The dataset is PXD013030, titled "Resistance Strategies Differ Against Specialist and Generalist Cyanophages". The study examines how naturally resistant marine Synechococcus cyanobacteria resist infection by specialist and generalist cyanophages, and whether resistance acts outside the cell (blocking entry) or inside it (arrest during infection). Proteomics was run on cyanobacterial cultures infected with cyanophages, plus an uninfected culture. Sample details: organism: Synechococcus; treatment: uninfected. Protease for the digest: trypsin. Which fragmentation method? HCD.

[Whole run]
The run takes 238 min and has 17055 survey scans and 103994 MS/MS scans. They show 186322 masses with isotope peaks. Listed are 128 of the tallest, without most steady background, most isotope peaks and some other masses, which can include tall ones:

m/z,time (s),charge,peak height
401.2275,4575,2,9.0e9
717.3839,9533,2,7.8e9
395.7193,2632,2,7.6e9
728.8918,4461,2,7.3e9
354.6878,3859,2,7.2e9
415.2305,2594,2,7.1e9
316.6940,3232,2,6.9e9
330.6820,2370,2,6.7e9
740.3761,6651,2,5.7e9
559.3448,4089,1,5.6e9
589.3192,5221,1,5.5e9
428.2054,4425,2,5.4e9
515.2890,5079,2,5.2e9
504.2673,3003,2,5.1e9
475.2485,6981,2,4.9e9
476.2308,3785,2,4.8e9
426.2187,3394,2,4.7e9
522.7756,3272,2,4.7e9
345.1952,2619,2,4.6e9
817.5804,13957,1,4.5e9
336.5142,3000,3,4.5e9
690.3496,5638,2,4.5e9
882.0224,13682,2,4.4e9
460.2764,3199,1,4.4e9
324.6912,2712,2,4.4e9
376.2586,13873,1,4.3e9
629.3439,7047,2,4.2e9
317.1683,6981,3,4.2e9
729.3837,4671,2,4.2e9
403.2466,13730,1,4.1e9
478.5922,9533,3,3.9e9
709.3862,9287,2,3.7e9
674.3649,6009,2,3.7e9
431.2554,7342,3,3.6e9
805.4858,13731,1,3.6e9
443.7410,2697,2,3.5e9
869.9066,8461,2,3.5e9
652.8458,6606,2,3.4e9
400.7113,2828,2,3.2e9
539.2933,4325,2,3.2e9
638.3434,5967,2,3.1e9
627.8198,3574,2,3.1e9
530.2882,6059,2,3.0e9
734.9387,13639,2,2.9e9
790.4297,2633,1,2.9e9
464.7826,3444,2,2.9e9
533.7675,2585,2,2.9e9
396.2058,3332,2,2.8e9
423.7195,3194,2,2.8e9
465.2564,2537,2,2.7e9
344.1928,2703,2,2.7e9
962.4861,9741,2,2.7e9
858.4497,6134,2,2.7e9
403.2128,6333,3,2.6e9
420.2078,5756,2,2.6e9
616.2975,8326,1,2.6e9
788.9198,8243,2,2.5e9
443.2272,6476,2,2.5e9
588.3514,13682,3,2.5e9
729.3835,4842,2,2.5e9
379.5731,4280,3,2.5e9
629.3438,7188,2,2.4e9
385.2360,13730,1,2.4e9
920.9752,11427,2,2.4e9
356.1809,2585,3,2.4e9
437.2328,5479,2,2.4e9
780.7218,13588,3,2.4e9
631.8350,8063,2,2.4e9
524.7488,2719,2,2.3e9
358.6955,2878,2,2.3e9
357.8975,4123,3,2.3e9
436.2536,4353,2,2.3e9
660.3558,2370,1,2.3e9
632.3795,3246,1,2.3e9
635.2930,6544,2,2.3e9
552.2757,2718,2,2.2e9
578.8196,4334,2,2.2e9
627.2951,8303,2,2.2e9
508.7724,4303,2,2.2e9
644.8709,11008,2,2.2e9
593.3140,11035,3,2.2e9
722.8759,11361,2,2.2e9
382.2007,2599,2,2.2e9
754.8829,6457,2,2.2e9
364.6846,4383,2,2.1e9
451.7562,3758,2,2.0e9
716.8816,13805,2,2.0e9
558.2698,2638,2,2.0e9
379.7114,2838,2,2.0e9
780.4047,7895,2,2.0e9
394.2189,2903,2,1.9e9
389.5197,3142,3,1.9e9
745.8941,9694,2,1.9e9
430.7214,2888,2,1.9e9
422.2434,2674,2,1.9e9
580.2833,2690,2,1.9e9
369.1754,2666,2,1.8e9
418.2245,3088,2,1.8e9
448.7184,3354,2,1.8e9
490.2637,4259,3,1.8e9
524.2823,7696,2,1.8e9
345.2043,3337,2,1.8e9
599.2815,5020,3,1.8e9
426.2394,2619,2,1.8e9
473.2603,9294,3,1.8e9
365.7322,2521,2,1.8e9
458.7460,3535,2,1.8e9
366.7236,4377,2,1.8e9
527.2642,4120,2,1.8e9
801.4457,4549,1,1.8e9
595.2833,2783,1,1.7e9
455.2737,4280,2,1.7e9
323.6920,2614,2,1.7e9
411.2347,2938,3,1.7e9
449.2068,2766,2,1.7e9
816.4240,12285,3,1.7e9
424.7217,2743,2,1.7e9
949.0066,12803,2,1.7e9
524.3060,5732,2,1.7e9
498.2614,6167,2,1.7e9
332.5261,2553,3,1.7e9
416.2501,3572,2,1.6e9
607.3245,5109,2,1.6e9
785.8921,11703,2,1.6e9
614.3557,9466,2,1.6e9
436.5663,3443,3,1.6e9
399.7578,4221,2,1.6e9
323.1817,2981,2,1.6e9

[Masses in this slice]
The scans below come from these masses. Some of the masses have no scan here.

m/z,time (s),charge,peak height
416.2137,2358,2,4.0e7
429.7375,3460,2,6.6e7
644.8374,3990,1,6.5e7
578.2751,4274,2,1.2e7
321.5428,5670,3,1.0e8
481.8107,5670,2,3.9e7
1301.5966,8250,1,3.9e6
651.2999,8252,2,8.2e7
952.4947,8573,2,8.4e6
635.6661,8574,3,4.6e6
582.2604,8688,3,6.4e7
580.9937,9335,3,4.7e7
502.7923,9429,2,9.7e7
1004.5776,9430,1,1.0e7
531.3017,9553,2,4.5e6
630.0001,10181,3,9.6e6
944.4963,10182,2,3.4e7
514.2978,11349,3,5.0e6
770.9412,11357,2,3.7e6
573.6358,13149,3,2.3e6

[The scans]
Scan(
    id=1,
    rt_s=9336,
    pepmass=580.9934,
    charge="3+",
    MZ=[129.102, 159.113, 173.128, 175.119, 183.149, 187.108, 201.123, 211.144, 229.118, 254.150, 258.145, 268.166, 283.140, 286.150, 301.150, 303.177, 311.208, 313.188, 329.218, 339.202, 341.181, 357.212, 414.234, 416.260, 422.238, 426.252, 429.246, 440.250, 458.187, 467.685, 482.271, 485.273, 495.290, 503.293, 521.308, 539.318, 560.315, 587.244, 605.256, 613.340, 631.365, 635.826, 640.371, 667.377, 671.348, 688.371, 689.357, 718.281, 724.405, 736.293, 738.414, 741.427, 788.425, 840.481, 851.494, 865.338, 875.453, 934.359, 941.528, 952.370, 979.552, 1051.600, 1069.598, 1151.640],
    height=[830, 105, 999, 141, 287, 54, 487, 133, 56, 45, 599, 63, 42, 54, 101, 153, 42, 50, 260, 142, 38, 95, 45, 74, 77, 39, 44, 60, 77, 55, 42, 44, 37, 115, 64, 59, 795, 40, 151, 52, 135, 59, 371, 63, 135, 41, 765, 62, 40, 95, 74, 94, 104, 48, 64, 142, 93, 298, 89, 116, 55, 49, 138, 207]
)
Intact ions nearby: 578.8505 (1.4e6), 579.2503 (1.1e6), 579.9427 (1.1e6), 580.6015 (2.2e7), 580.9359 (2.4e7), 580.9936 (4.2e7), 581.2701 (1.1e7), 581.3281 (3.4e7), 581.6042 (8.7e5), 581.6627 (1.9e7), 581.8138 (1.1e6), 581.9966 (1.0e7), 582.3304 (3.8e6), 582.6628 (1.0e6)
Putative peptide: no confident match

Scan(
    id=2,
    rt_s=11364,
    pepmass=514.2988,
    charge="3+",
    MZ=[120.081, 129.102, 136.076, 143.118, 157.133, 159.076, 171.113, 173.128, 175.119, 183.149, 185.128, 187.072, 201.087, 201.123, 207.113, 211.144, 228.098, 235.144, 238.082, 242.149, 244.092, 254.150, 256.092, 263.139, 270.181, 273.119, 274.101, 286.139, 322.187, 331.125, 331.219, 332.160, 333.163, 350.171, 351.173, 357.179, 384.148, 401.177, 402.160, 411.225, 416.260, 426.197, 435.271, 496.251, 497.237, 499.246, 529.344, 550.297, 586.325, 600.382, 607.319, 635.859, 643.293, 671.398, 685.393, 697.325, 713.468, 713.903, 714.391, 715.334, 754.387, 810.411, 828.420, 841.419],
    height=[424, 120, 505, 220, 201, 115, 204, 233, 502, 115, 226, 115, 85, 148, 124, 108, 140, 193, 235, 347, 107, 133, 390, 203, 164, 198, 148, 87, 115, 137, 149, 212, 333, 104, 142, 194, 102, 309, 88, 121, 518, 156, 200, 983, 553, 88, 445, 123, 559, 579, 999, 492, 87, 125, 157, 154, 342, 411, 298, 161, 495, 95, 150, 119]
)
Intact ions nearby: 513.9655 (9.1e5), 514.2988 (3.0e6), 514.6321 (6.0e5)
Putative peptide: QGAGSTVGGILAIGLAR
Match probability: 90%
Peak identities:
y6 600.382
y4 416.260
y1 175.119
y5 529.344
int AIG 242.149
y7 713.468
b5 401.177
int GAGS 273.119
b9 715.334
b9-H2O 697.325
b10 828.420
b5-NH3 384.148
b10-H2O 810.411

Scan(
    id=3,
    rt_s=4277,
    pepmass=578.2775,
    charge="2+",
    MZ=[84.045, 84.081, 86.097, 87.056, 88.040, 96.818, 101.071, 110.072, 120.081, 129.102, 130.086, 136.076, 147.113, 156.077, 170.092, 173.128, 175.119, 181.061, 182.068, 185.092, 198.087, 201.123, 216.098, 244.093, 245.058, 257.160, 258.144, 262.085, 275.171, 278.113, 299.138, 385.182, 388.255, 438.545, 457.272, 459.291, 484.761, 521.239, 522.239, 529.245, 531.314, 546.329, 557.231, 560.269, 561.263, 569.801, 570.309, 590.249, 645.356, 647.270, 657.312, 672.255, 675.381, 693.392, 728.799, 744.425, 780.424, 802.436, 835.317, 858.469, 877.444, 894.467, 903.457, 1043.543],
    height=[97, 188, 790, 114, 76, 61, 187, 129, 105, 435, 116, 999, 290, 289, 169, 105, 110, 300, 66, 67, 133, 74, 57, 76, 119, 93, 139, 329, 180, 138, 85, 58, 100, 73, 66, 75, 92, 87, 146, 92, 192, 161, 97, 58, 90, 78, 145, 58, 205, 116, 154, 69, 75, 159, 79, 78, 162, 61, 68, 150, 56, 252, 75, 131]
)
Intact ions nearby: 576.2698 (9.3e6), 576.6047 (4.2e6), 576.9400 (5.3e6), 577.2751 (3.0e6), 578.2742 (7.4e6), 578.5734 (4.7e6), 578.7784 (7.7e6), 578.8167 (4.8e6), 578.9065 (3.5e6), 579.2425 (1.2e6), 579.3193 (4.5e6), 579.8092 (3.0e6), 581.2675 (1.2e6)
Putative peptide: NM[Oxidation]NSFSAIQK
Match probability: 99%
Peak identities:
imm(L/I) 86.097
y1-H2O 129.102
b2 262.085
y1 147.113
y8 894.467
imm(K-NH3) 84.081
imm(Q) 101.071
y2 275.171
y7 780.424
y5 546.329
y6 693.392
y2-NH3 258.144
b2-CH4SO 198.087
b2-NH3 245.058
y1-NH3 130.086
a1 87.056
imm(F) 120.081
y3 388.255
imm(Q-NH3) 84.045
y2-H2O 257.160
y4 459.291
y6-H2O 675.381
y8-NH3 877.444
Probably mixed in: IGQNVNPSSIK/2 at m/z 578.82, with y5 531.314, y6 645.356, y7 744.425, y8 858.469, y10 1043.543

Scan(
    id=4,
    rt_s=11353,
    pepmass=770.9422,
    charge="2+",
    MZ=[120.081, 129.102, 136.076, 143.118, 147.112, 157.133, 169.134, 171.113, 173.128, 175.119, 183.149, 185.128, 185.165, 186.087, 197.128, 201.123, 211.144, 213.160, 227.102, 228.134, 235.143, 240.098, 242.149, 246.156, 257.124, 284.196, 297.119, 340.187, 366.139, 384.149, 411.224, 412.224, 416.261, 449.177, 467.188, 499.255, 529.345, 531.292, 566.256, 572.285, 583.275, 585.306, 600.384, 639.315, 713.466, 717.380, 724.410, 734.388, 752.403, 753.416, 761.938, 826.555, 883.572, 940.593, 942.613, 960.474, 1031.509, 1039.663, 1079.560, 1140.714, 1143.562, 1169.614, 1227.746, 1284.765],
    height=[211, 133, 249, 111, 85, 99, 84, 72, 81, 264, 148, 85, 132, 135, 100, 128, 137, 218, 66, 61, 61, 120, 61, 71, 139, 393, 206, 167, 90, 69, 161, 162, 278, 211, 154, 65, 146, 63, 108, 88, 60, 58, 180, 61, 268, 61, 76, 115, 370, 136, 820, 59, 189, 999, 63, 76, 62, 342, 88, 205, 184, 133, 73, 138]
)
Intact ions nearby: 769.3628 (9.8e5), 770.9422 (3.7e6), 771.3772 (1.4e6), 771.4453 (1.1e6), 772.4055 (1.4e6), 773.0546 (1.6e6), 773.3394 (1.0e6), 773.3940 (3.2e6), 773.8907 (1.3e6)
Same neutral mass as scan 2, in a different charge state and at about the same time. The peaks in common include scan 2's y1, y4, y5, y6 and y7.
Putative peptide: QGAGSTVGGILAIGLAR
Match probability: 99%
Peak identities:
y10 940.593
prec-H2O++ 761.938
int GIL 284.196
y11 1039.663
y4 416.261
y7 713.466
y1 175.119
b4-NH3 297.119
y12 1140.714
y9 883.572
y6 600.384
y5 529.345
b3 257.124
y14 1284.765
b2 186.087
int TV 201.123
b3-NH3 240.098
int GI-CO 143.118
int LA-CO 157.133
int LA 185.128
int TV-CO 173.128
y13 1227.746
int GI 171.113
y2 246.156
b5-NH3 384.149
int AIG 242.149
int GGI 228.134
y8 826.555

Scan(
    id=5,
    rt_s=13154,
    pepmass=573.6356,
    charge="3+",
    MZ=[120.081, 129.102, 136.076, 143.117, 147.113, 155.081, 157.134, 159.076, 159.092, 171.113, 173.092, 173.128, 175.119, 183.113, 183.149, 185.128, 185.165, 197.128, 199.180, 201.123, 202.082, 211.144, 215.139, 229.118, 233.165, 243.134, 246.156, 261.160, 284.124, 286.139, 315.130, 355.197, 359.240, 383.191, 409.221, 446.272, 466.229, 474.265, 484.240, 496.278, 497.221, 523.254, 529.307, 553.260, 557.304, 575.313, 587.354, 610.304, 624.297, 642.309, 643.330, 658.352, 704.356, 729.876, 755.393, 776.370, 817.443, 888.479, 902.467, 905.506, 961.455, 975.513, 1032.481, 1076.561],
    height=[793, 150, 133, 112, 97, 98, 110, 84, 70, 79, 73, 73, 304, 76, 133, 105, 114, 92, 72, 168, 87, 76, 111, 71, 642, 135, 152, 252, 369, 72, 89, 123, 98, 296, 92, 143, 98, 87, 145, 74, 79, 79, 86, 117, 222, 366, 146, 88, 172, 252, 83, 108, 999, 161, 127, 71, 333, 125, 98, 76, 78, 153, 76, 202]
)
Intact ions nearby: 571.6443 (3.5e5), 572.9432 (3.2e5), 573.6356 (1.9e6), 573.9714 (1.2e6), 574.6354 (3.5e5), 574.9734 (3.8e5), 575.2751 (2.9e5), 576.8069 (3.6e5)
Putative peptide: FLPGEVTSAIET[Formyl]SLAR
Match probability: 60%
Other candidates: FLPGEVTSAIETS[Formyl]LAR (confidence 30%)
The site of the modification is ambiguous.
Peak identities, taking the likeliest candidate:
y6 704.356
imm(F) 120.081
a2 233.165
int PGE 284.124
y5 575.313
y7 817.443
y1 175.119
int PGEV 383.191
b2 261.160
y5-H2O 557.304
y10 1076.561
int VT 201.123
y14++ 729.876
y9 975.513
y2 246.156
int PGEVT 484.240
y4 446.272
int IE 243.134
int LP-CO 183.149
y8 888.479
int IE-CO 215.139
int AI-CO 157.134
int AI 185.128
y3 359.240
b9 902.467
int PG 155.081
y7++ 409.221
int SA 159.076
int LP 211.144
int VT-H2O 183.113
int VT-CO 173.128
int GEV 286.139
int EV 229.118

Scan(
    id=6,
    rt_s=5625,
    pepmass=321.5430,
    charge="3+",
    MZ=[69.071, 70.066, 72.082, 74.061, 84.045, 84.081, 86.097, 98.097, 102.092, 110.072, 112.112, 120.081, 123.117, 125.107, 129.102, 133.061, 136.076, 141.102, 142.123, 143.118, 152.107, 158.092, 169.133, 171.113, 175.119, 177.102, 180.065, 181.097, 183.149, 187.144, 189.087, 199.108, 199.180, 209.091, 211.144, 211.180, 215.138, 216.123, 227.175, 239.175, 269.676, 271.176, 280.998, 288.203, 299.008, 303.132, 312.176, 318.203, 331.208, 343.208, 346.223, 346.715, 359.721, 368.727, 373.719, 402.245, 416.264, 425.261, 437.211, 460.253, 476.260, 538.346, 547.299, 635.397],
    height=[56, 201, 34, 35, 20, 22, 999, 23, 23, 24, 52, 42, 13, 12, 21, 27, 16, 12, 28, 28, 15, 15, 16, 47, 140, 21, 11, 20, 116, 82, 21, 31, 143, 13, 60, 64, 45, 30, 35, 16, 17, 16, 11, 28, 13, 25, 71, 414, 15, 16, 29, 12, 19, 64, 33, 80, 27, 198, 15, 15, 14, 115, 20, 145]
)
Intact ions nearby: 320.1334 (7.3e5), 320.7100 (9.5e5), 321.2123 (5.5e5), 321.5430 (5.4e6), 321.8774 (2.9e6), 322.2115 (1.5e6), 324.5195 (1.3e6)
Putative peptide: ILTPIIHR
Match probability: 99%
Peak identities:
imm(L/I) 86.097
y5++ 318.203
imm(P) 70.066
y3 425.261
y5 635.397
a2 199.180
y1 175.119
int PI-CO 183.149
y4 538.346
int LT-CO 187.144
y2 312.176
y6++ 368.727
int PI 211.144
int TP-CO 171.113
int LT 215.138
imm(T) 74.061
b2 227.175
int TP 199.108
y7-H2O++ 416.264
imm(H) 110.072
int TP-H2O 181.097
y6-H2O++ 359.721
y4++ 269.676
y1-NH3 158.092

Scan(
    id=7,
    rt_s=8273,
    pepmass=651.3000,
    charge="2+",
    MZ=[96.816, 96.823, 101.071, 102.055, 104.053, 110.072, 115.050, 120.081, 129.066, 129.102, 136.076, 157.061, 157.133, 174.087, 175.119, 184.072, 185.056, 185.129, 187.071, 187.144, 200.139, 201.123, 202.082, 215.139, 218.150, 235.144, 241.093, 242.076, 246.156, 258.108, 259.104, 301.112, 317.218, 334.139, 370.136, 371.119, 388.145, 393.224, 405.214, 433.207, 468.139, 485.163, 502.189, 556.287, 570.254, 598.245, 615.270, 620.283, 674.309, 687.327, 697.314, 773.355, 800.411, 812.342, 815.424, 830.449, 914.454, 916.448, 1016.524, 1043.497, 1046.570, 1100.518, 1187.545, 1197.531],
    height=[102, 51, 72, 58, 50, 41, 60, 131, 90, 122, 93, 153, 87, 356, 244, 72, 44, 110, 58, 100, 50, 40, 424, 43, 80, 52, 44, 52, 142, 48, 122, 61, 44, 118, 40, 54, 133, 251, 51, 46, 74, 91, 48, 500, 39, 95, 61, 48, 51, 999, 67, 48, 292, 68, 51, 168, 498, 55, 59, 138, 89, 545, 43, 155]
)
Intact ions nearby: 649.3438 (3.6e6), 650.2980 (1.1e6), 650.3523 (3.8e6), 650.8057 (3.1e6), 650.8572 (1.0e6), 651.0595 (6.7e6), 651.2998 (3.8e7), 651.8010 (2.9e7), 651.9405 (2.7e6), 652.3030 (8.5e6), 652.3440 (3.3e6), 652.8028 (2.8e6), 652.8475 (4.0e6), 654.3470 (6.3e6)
Putative peptide: NSGENIMYFAR
Match probability: 99%
Peak identities:
y5 687.327
y9 1100.518
y4 556.287
y7 914.454
b2 202.082
a2 174.087
y6 800.411
y3 393.224
y1 175.119
y2 246.156
y8 1043.497
b4 388.145
imm(F) 120.081
b3 259.104
b6-NH3 598.245
imm(Y) 136.076
b5-NH3 485.163
b2-H2O 184.072
int GEN 301.112
b6 615.270
int GE 187.071
imm(E) 102.055
b4-NH3 371.119
b3-NH3 242.076
imm(M) 104.053
b5 502.189
b3-H2O 241.093
b2-NH3 185.056
y10 1187.545
b4-H2O 370.136

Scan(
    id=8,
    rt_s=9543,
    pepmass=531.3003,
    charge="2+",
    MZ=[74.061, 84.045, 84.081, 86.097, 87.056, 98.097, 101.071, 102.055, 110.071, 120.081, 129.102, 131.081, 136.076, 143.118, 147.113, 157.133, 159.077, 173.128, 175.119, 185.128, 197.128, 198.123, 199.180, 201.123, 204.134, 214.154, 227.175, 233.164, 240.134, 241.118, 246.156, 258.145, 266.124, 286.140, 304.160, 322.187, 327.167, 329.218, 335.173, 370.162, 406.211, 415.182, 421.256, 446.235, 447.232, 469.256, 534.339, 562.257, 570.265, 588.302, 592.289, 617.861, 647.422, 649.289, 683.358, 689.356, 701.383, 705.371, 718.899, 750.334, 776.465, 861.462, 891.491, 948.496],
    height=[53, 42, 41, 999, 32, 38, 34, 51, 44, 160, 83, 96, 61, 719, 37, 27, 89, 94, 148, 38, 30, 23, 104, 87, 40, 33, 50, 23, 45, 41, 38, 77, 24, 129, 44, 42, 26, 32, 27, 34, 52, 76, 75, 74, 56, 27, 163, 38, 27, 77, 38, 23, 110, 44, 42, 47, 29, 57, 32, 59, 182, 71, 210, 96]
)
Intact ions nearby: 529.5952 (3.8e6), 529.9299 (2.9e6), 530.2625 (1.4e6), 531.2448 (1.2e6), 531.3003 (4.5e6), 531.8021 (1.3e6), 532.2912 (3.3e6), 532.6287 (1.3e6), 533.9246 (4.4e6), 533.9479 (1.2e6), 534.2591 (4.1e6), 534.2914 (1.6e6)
Putative peptide: [Carbamidomethyl]-LDEIIVFR
Match probability: 70%
Peak identities:
imm(L/I) 86.097
a1 143.118
y7 891.491
y6 776.465
y4 534.339
imm(F) 120.081
y1 175.119
b2 286.140
y5 647.422
int II-CO 199.180
a2 258.145
b3 415.182
y3 421.256
imm(E) 102.055
int II 227.175
imm(E-H2O) 84.045
y2 322.187

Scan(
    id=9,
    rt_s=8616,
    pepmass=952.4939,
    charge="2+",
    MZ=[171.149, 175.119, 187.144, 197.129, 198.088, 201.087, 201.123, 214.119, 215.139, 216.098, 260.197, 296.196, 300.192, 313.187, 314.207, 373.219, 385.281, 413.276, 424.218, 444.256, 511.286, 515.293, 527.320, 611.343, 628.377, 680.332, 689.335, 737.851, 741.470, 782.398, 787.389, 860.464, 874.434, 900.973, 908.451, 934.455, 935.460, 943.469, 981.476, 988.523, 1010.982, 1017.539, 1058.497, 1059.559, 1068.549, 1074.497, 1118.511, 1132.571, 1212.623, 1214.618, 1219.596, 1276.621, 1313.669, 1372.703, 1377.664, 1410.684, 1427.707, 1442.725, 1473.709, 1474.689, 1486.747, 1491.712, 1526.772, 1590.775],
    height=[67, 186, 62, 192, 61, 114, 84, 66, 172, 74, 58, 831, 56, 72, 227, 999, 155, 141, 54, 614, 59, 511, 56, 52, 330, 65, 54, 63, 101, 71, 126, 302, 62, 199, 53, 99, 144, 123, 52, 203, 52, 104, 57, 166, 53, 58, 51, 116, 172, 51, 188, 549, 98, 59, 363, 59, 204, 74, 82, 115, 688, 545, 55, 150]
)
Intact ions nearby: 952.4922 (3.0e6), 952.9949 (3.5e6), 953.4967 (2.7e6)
Putative peptide: LTVVNTGSDM[Oxidation]ELLAAPTR
Match probability: 99%
Peak identities:
y3 373.219
b3-H2O 296.196
y4 444.256
b12 1276.621
y14 1491.712
y5 515.293
y13 1377.664
b3 314.207
y14-CH4SO 1427.707
b2-H2O 197.129
y11 1219.596
y1 175.119
b2 215.139
y12-CH4SO 1212.623
a4 385.281
y15 1590.775
b4 413.276
y15-NH3++ 787.389
y10 1132.571
y14-NH3 1474.689
y9 1017.539
y7 741.470
y13-CH4SO 1313.669
int TV 201.123
y14-H2O 1473.709
int NT 216.098
b14-H2O 1442.725
int VVN 313.187
int VN 214.119
y13-H2O++ 680.332
y14-NH3++ 737.851
a2 187.144
int NT-H2O 198.088
int TVV 300.192
b5 527.320
y15-CH4SO 1526.772
y13++ 689.335
b6-NH3 611.343

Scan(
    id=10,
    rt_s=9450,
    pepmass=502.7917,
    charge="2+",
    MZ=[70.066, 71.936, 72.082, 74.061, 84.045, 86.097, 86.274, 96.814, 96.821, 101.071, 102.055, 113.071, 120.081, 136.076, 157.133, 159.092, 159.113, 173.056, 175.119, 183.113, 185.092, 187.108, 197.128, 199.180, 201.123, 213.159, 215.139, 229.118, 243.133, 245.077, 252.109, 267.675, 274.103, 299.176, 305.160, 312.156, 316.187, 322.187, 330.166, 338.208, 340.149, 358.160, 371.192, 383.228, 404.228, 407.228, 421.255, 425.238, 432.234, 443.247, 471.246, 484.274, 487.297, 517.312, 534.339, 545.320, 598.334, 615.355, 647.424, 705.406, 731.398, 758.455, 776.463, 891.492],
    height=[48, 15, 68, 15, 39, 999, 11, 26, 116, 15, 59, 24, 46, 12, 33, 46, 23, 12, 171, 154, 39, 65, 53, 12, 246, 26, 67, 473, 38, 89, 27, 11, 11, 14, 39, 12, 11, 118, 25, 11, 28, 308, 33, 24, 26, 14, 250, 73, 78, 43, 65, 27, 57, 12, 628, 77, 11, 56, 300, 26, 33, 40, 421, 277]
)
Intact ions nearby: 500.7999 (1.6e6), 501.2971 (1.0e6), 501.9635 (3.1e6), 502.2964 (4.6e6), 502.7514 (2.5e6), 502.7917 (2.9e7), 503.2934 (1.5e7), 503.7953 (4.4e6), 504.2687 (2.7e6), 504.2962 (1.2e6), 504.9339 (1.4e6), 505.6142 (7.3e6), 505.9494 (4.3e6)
Putative peptide: LDEIIVFR
Match probability: 99%
Peak identities:
imm(L/I) 86.097
y4 534.339
b2 229.118
y6 776.463
b3 358.160
y5 647.424
y7 891.492
y3 421.255
a2 201.123
y1 175.119
y2 322.187
int DE 245.077
imm(V) 72.082
int EI-CO 215.139
b4 471.246
imm(E) 102.055
imm(F) 120.081
a4 443.247
y6-H2O 758.455
imm(E-H2O) 84.045
y2-NH3 305.160
int EI 243.133
b3-H2O 340.149
int IV 213.159
y3-NH3 404.228
a3 330.166
y4-NH3 517.312
y4++ 267.675

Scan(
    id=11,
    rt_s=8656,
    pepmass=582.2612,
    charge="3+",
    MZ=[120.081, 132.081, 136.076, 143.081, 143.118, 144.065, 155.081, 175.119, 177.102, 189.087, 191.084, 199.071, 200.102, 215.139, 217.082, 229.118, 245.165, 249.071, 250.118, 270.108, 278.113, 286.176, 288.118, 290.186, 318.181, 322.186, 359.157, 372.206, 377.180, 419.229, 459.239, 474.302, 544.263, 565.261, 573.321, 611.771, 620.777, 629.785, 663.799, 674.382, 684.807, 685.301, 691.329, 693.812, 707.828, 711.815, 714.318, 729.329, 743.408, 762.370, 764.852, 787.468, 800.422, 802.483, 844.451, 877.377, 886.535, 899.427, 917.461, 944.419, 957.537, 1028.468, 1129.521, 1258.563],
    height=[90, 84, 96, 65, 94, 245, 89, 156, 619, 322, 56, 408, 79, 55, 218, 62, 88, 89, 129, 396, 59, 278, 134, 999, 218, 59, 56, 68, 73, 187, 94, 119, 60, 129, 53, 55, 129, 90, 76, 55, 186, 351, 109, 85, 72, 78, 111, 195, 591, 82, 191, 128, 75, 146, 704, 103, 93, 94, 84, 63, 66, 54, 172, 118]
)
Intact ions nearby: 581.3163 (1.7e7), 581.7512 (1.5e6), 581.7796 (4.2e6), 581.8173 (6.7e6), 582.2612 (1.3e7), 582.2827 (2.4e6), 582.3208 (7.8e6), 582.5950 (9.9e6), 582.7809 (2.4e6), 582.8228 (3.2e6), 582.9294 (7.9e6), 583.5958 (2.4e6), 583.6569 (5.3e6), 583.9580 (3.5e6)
Putative peptide: not identified

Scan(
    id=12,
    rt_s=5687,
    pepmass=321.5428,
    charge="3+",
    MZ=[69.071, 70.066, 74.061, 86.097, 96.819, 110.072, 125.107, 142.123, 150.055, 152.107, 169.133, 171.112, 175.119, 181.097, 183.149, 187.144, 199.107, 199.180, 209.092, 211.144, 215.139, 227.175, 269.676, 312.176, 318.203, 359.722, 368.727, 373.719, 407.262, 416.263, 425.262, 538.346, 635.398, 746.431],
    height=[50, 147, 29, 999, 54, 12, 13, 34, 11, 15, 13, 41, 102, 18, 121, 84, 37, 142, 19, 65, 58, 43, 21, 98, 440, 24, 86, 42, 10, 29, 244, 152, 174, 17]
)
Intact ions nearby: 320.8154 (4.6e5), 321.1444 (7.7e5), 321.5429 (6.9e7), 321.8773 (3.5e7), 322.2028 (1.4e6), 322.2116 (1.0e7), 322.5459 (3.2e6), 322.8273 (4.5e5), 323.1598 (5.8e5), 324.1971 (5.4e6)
The same precursor as scan 6. The peaks in common include scan 6's y1, y2, y3, y4, y4++, y5, y5++ and y6++.
Putative peptide: ILTPIIHR
Match probability: 99%
Peak identities:
imm(L/I) 86.097
y5++ 318.203
y3 425.262
y5 635.398
y4 538.346
imm(P) 70.066
a2 199.180
int PI-CO 183.149
y1 175.119
y2 312.176
y6++ 368.727
int LT-CO 187.144
int PI 211.144
int LT 215.139
b2 227.175
int TP-CO 171.112
int TP 199.107
imm(T) 74.061
y7-H2O++ 416.263
y6-H2O++ 359.722
y4++ 269.676
int TP-H2O 181.097
imm(H) 110.072
b4-H2O 407.262

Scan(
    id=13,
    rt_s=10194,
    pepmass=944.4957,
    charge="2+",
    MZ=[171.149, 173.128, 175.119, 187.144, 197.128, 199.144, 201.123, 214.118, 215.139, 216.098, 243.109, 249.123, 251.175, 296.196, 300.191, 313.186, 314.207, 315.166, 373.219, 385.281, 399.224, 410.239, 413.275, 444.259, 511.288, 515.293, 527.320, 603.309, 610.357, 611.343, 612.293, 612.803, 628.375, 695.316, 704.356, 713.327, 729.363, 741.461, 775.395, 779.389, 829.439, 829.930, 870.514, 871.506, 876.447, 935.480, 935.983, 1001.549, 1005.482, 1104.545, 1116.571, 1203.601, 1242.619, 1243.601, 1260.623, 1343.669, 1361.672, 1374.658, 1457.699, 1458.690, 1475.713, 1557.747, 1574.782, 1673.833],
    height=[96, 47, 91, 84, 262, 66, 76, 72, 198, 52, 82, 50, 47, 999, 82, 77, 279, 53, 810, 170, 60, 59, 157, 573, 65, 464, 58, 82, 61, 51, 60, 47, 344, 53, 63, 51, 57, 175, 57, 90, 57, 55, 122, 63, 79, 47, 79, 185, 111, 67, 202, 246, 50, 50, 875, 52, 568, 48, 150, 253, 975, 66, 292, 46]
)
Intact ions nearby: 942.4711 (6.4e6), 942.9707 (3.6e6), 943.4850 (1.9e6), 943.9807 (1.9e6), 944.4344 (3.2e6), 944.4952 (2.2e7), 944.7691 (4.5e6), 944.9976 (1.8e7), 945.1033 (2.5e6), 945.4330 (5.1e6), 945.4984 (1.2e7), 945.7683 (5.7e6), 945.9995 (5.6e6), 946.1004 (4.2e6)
Against scan 9, this peptide measures about 16.00 Da lighter. The peaks in common include that scan's b3, b4, b5, y1, y3, y4, y5 and y7. Moved by the same mass: that scan's b12 to 1260.623, y9 to 1001.549, y10 to 1116.571, y11 to 1203.601, y13 to 1361.672.
Putative peptide: LTVVNTGSDMELLAAPTR
Match probability: 99%
Peak identities:
b3-H2O 296.196
y14 1475.713
b12 1260.623
y3 373.219
y4 444.259
y13 1361.672
y5 515.293
y15 1574.782
b3 314.207
b2-H2O 197.128
y14-NH3 1458.690
y11 1203.601
y10 1116.571
b2 215.139
y9 1001.549
y7 741.461
a4 385.281
b4 413.275
y14-H2O 1457.699
int VV-CO 171.149
y1 175.119
y15-NH3++ 779.389
a2 187.144
int TVV 300.191
prec-NH3++ 935.983
int VVN 313.186
int TV 201.123
int VN 214.118
y15-NH3 1557.747
int VV 199.144
b6-H2O 610.357
b5 527.320
int VNT 315.166
int NT 216.098
y13-H2O 1343.669
b6-NH3 611.343
int TV-CO 173.128

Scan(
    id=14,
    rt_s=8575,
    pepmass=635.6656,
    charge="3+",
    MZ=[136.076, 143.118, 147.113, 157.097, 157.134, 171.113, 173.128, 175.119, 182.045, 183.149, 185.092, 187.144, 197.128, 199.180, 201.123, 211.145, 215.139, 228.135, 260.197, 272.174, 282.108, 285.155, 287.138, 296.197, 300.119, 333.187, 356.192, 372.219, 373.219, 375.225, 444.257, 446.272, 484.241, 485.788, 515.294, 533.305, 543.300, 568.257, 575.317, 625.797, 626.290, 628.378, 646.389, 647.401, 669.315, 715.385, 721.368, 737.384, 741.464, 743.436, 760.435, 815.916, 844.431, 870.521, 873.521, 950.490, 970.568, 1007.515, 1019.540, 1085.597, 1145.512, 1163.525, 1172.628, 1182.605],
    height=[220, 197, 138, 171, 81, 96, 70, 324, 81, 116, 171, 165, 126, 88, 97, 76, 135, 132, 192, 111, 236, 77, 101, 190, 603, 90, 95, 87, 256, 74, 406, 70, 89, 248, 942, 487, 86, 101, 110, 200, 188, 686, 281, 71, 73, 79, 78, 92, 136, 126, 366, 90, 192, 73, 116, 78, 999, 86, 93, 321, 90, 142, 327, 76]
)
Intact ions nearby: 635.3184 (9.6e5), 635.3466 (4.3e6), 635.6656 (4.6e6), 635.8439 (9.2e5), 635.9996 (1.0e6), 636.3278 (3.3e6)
Putative peptide: LTVVNTGSDM[Oxidation]ELLAAPTR via the M+1 peak
Match probability: 90%
Peak identities:
y5 515.294
y4 444.257
y1 175.119
y3 373.219
b3-H2O 296.197
a2 187.144
b11 1163.525
y7 741.464
b2 215.139
b2-H2O 197.128
y3-NH3 356.192
b11-H2O 1145.512

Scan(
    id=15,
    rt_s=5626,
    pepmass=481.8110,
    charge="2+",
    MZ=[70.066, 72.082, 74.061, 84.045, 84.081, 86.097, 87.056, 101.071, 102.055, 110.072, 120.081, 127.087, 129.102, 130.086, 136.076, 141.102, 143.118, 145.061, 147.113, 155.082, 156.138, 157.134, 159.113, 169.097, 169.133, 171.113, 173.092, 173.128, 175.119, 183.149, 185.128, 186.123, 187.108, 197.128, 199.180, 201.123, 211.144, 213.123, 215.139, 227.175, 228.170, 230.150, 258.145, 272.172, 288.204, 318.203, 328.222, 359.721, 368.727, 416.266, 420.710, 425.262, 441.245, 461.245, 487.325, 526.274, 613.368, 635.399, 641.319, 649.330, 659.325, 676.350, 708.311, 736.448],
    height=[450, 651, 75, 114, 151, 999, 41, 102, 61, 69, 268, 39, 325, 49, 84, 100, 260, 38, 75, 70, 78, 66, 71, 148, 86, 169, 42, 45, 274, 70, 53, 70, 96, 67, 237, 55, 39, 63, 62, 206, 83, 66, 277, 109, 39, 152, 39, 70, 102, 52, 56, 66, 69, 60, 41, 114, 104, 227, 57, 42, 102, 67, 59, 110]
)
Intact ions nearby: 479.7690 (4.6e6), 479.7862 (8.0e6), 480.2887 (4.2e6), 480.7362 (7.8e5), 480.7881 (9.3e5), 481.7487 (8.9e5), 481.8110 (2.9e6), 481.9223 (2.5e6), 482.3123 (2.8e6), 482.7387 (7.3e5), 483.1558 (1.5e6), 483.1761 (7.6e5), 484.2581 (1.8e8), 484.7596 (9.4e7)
Same neutral mass as scan 6, at another charge and at about the same time. Shared peaks include scan 6's b2, y1, y3, y5, y5++ and y6++.
Putative peptide: ILTPIIHR
Match probability: 80%
Peak identities:
imm(L/I) 86.097
imm(P) 70.066
y1 175.119
a2 199.180
y5 635.399
b2 227.175
y5++ 318.203
y6 736.448
y6++ 368.727
imm(T) 74.061
y6-H2O++ 359.721
imm(H) 110.072
y3 425.262
y7-H2O++ 416.266
b3 328.222

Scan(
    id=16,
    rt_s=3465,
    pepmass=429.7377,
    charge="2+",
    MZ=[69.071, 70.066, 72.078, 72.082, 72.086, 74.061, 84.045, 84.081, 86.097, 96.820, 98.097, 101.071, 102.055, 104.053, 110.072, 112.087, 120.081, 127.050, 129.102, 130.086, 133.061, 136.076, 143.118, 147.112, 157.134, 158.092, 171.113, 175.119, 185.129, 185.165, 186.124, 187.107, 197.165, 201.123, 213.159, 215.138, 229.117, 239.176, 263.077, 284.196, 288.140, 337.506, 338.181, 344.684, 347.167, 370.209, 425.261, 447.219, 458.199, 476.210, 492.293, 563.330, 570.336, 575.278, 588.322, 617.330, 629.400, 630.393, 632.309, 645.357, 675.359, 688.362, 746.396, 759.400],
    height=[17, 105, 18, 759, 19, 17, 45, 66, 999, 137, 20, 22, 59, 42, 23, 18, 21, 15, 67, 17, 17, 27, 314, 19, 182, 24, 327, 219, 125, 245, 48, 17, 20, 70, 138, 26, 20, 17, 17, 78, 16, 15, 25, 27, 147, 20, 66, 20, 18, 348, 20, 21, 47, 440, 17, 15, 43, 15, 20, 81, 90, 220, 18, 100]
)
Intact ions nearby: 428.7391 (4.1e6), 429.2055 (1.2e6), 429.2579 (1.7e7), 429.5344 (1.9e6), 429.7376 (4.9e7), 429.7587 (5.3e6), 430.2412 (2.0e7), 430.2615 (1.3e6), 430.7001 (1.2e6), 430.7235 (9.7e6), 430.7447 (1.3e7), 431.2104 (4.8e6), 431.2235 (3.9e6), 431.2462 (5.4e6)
Putative peptide: VAIVEGDR
Match probability: 99%
Peak identities:
imm(L/I) 86.097
imm(V) 72.082
y5 575.278
y4 476.210
b2 171.113
a2 143.118
int IV-CO 185.165
y6 688.362
y1 175.119
int AI-CO 157.134
y3 347.167
int IV 213.159
int AI 185.129
y7 759.400
b3 284.196
int VE-CO 201.123
imm(E) 102.055
imm(E-H2O) 84.045
y6++ 344.684
y1-NH3 158.092
int VE 229.117
y4-H2O 458.199
imm(R-NH3) 112.087
y5++ 288.140

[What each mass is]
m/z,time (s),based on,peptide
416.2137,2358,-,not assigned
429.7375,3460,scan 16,VAIVEGDR
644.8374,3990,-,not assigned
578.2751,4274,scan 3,NM[Oxidation]NSFSAIQK
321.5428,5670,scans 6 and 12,ILTPIIHR
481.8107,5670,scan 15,ILTPIIHR (uncertain)
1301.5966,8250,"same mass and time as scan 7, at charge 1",NSGENIMYFAR
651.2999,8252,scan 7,NSGENIMYFAR
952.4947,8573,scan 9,LTVVNTGSDM[Oxidation]ELLAAPTR
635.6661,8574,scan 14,LTVVNTGSDM[Oxidation]ELLAAPTR via the M+1 peak
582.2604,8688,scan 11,not assigned
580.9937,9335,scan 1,not assigned
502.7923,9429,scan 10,LDEIIVFR
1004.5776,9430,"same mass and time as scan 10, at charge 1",LDEIIVFR
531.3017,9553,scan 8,[Carbamidomethyl]-LDEIIVFR (uncertain)
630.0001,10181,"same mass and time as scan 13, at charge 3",LTVVNTGSDMELLAAPTR
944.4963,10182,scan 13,LTVVNTGSDMELLAAPTR
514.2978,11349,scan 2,QGAGSTVGGILAIGLAR
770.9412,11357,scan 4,QGAGSTVGGILAIGLAR
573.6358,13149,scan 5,FLPGEVTSAIET[Formyl]SLAR (site uncertain)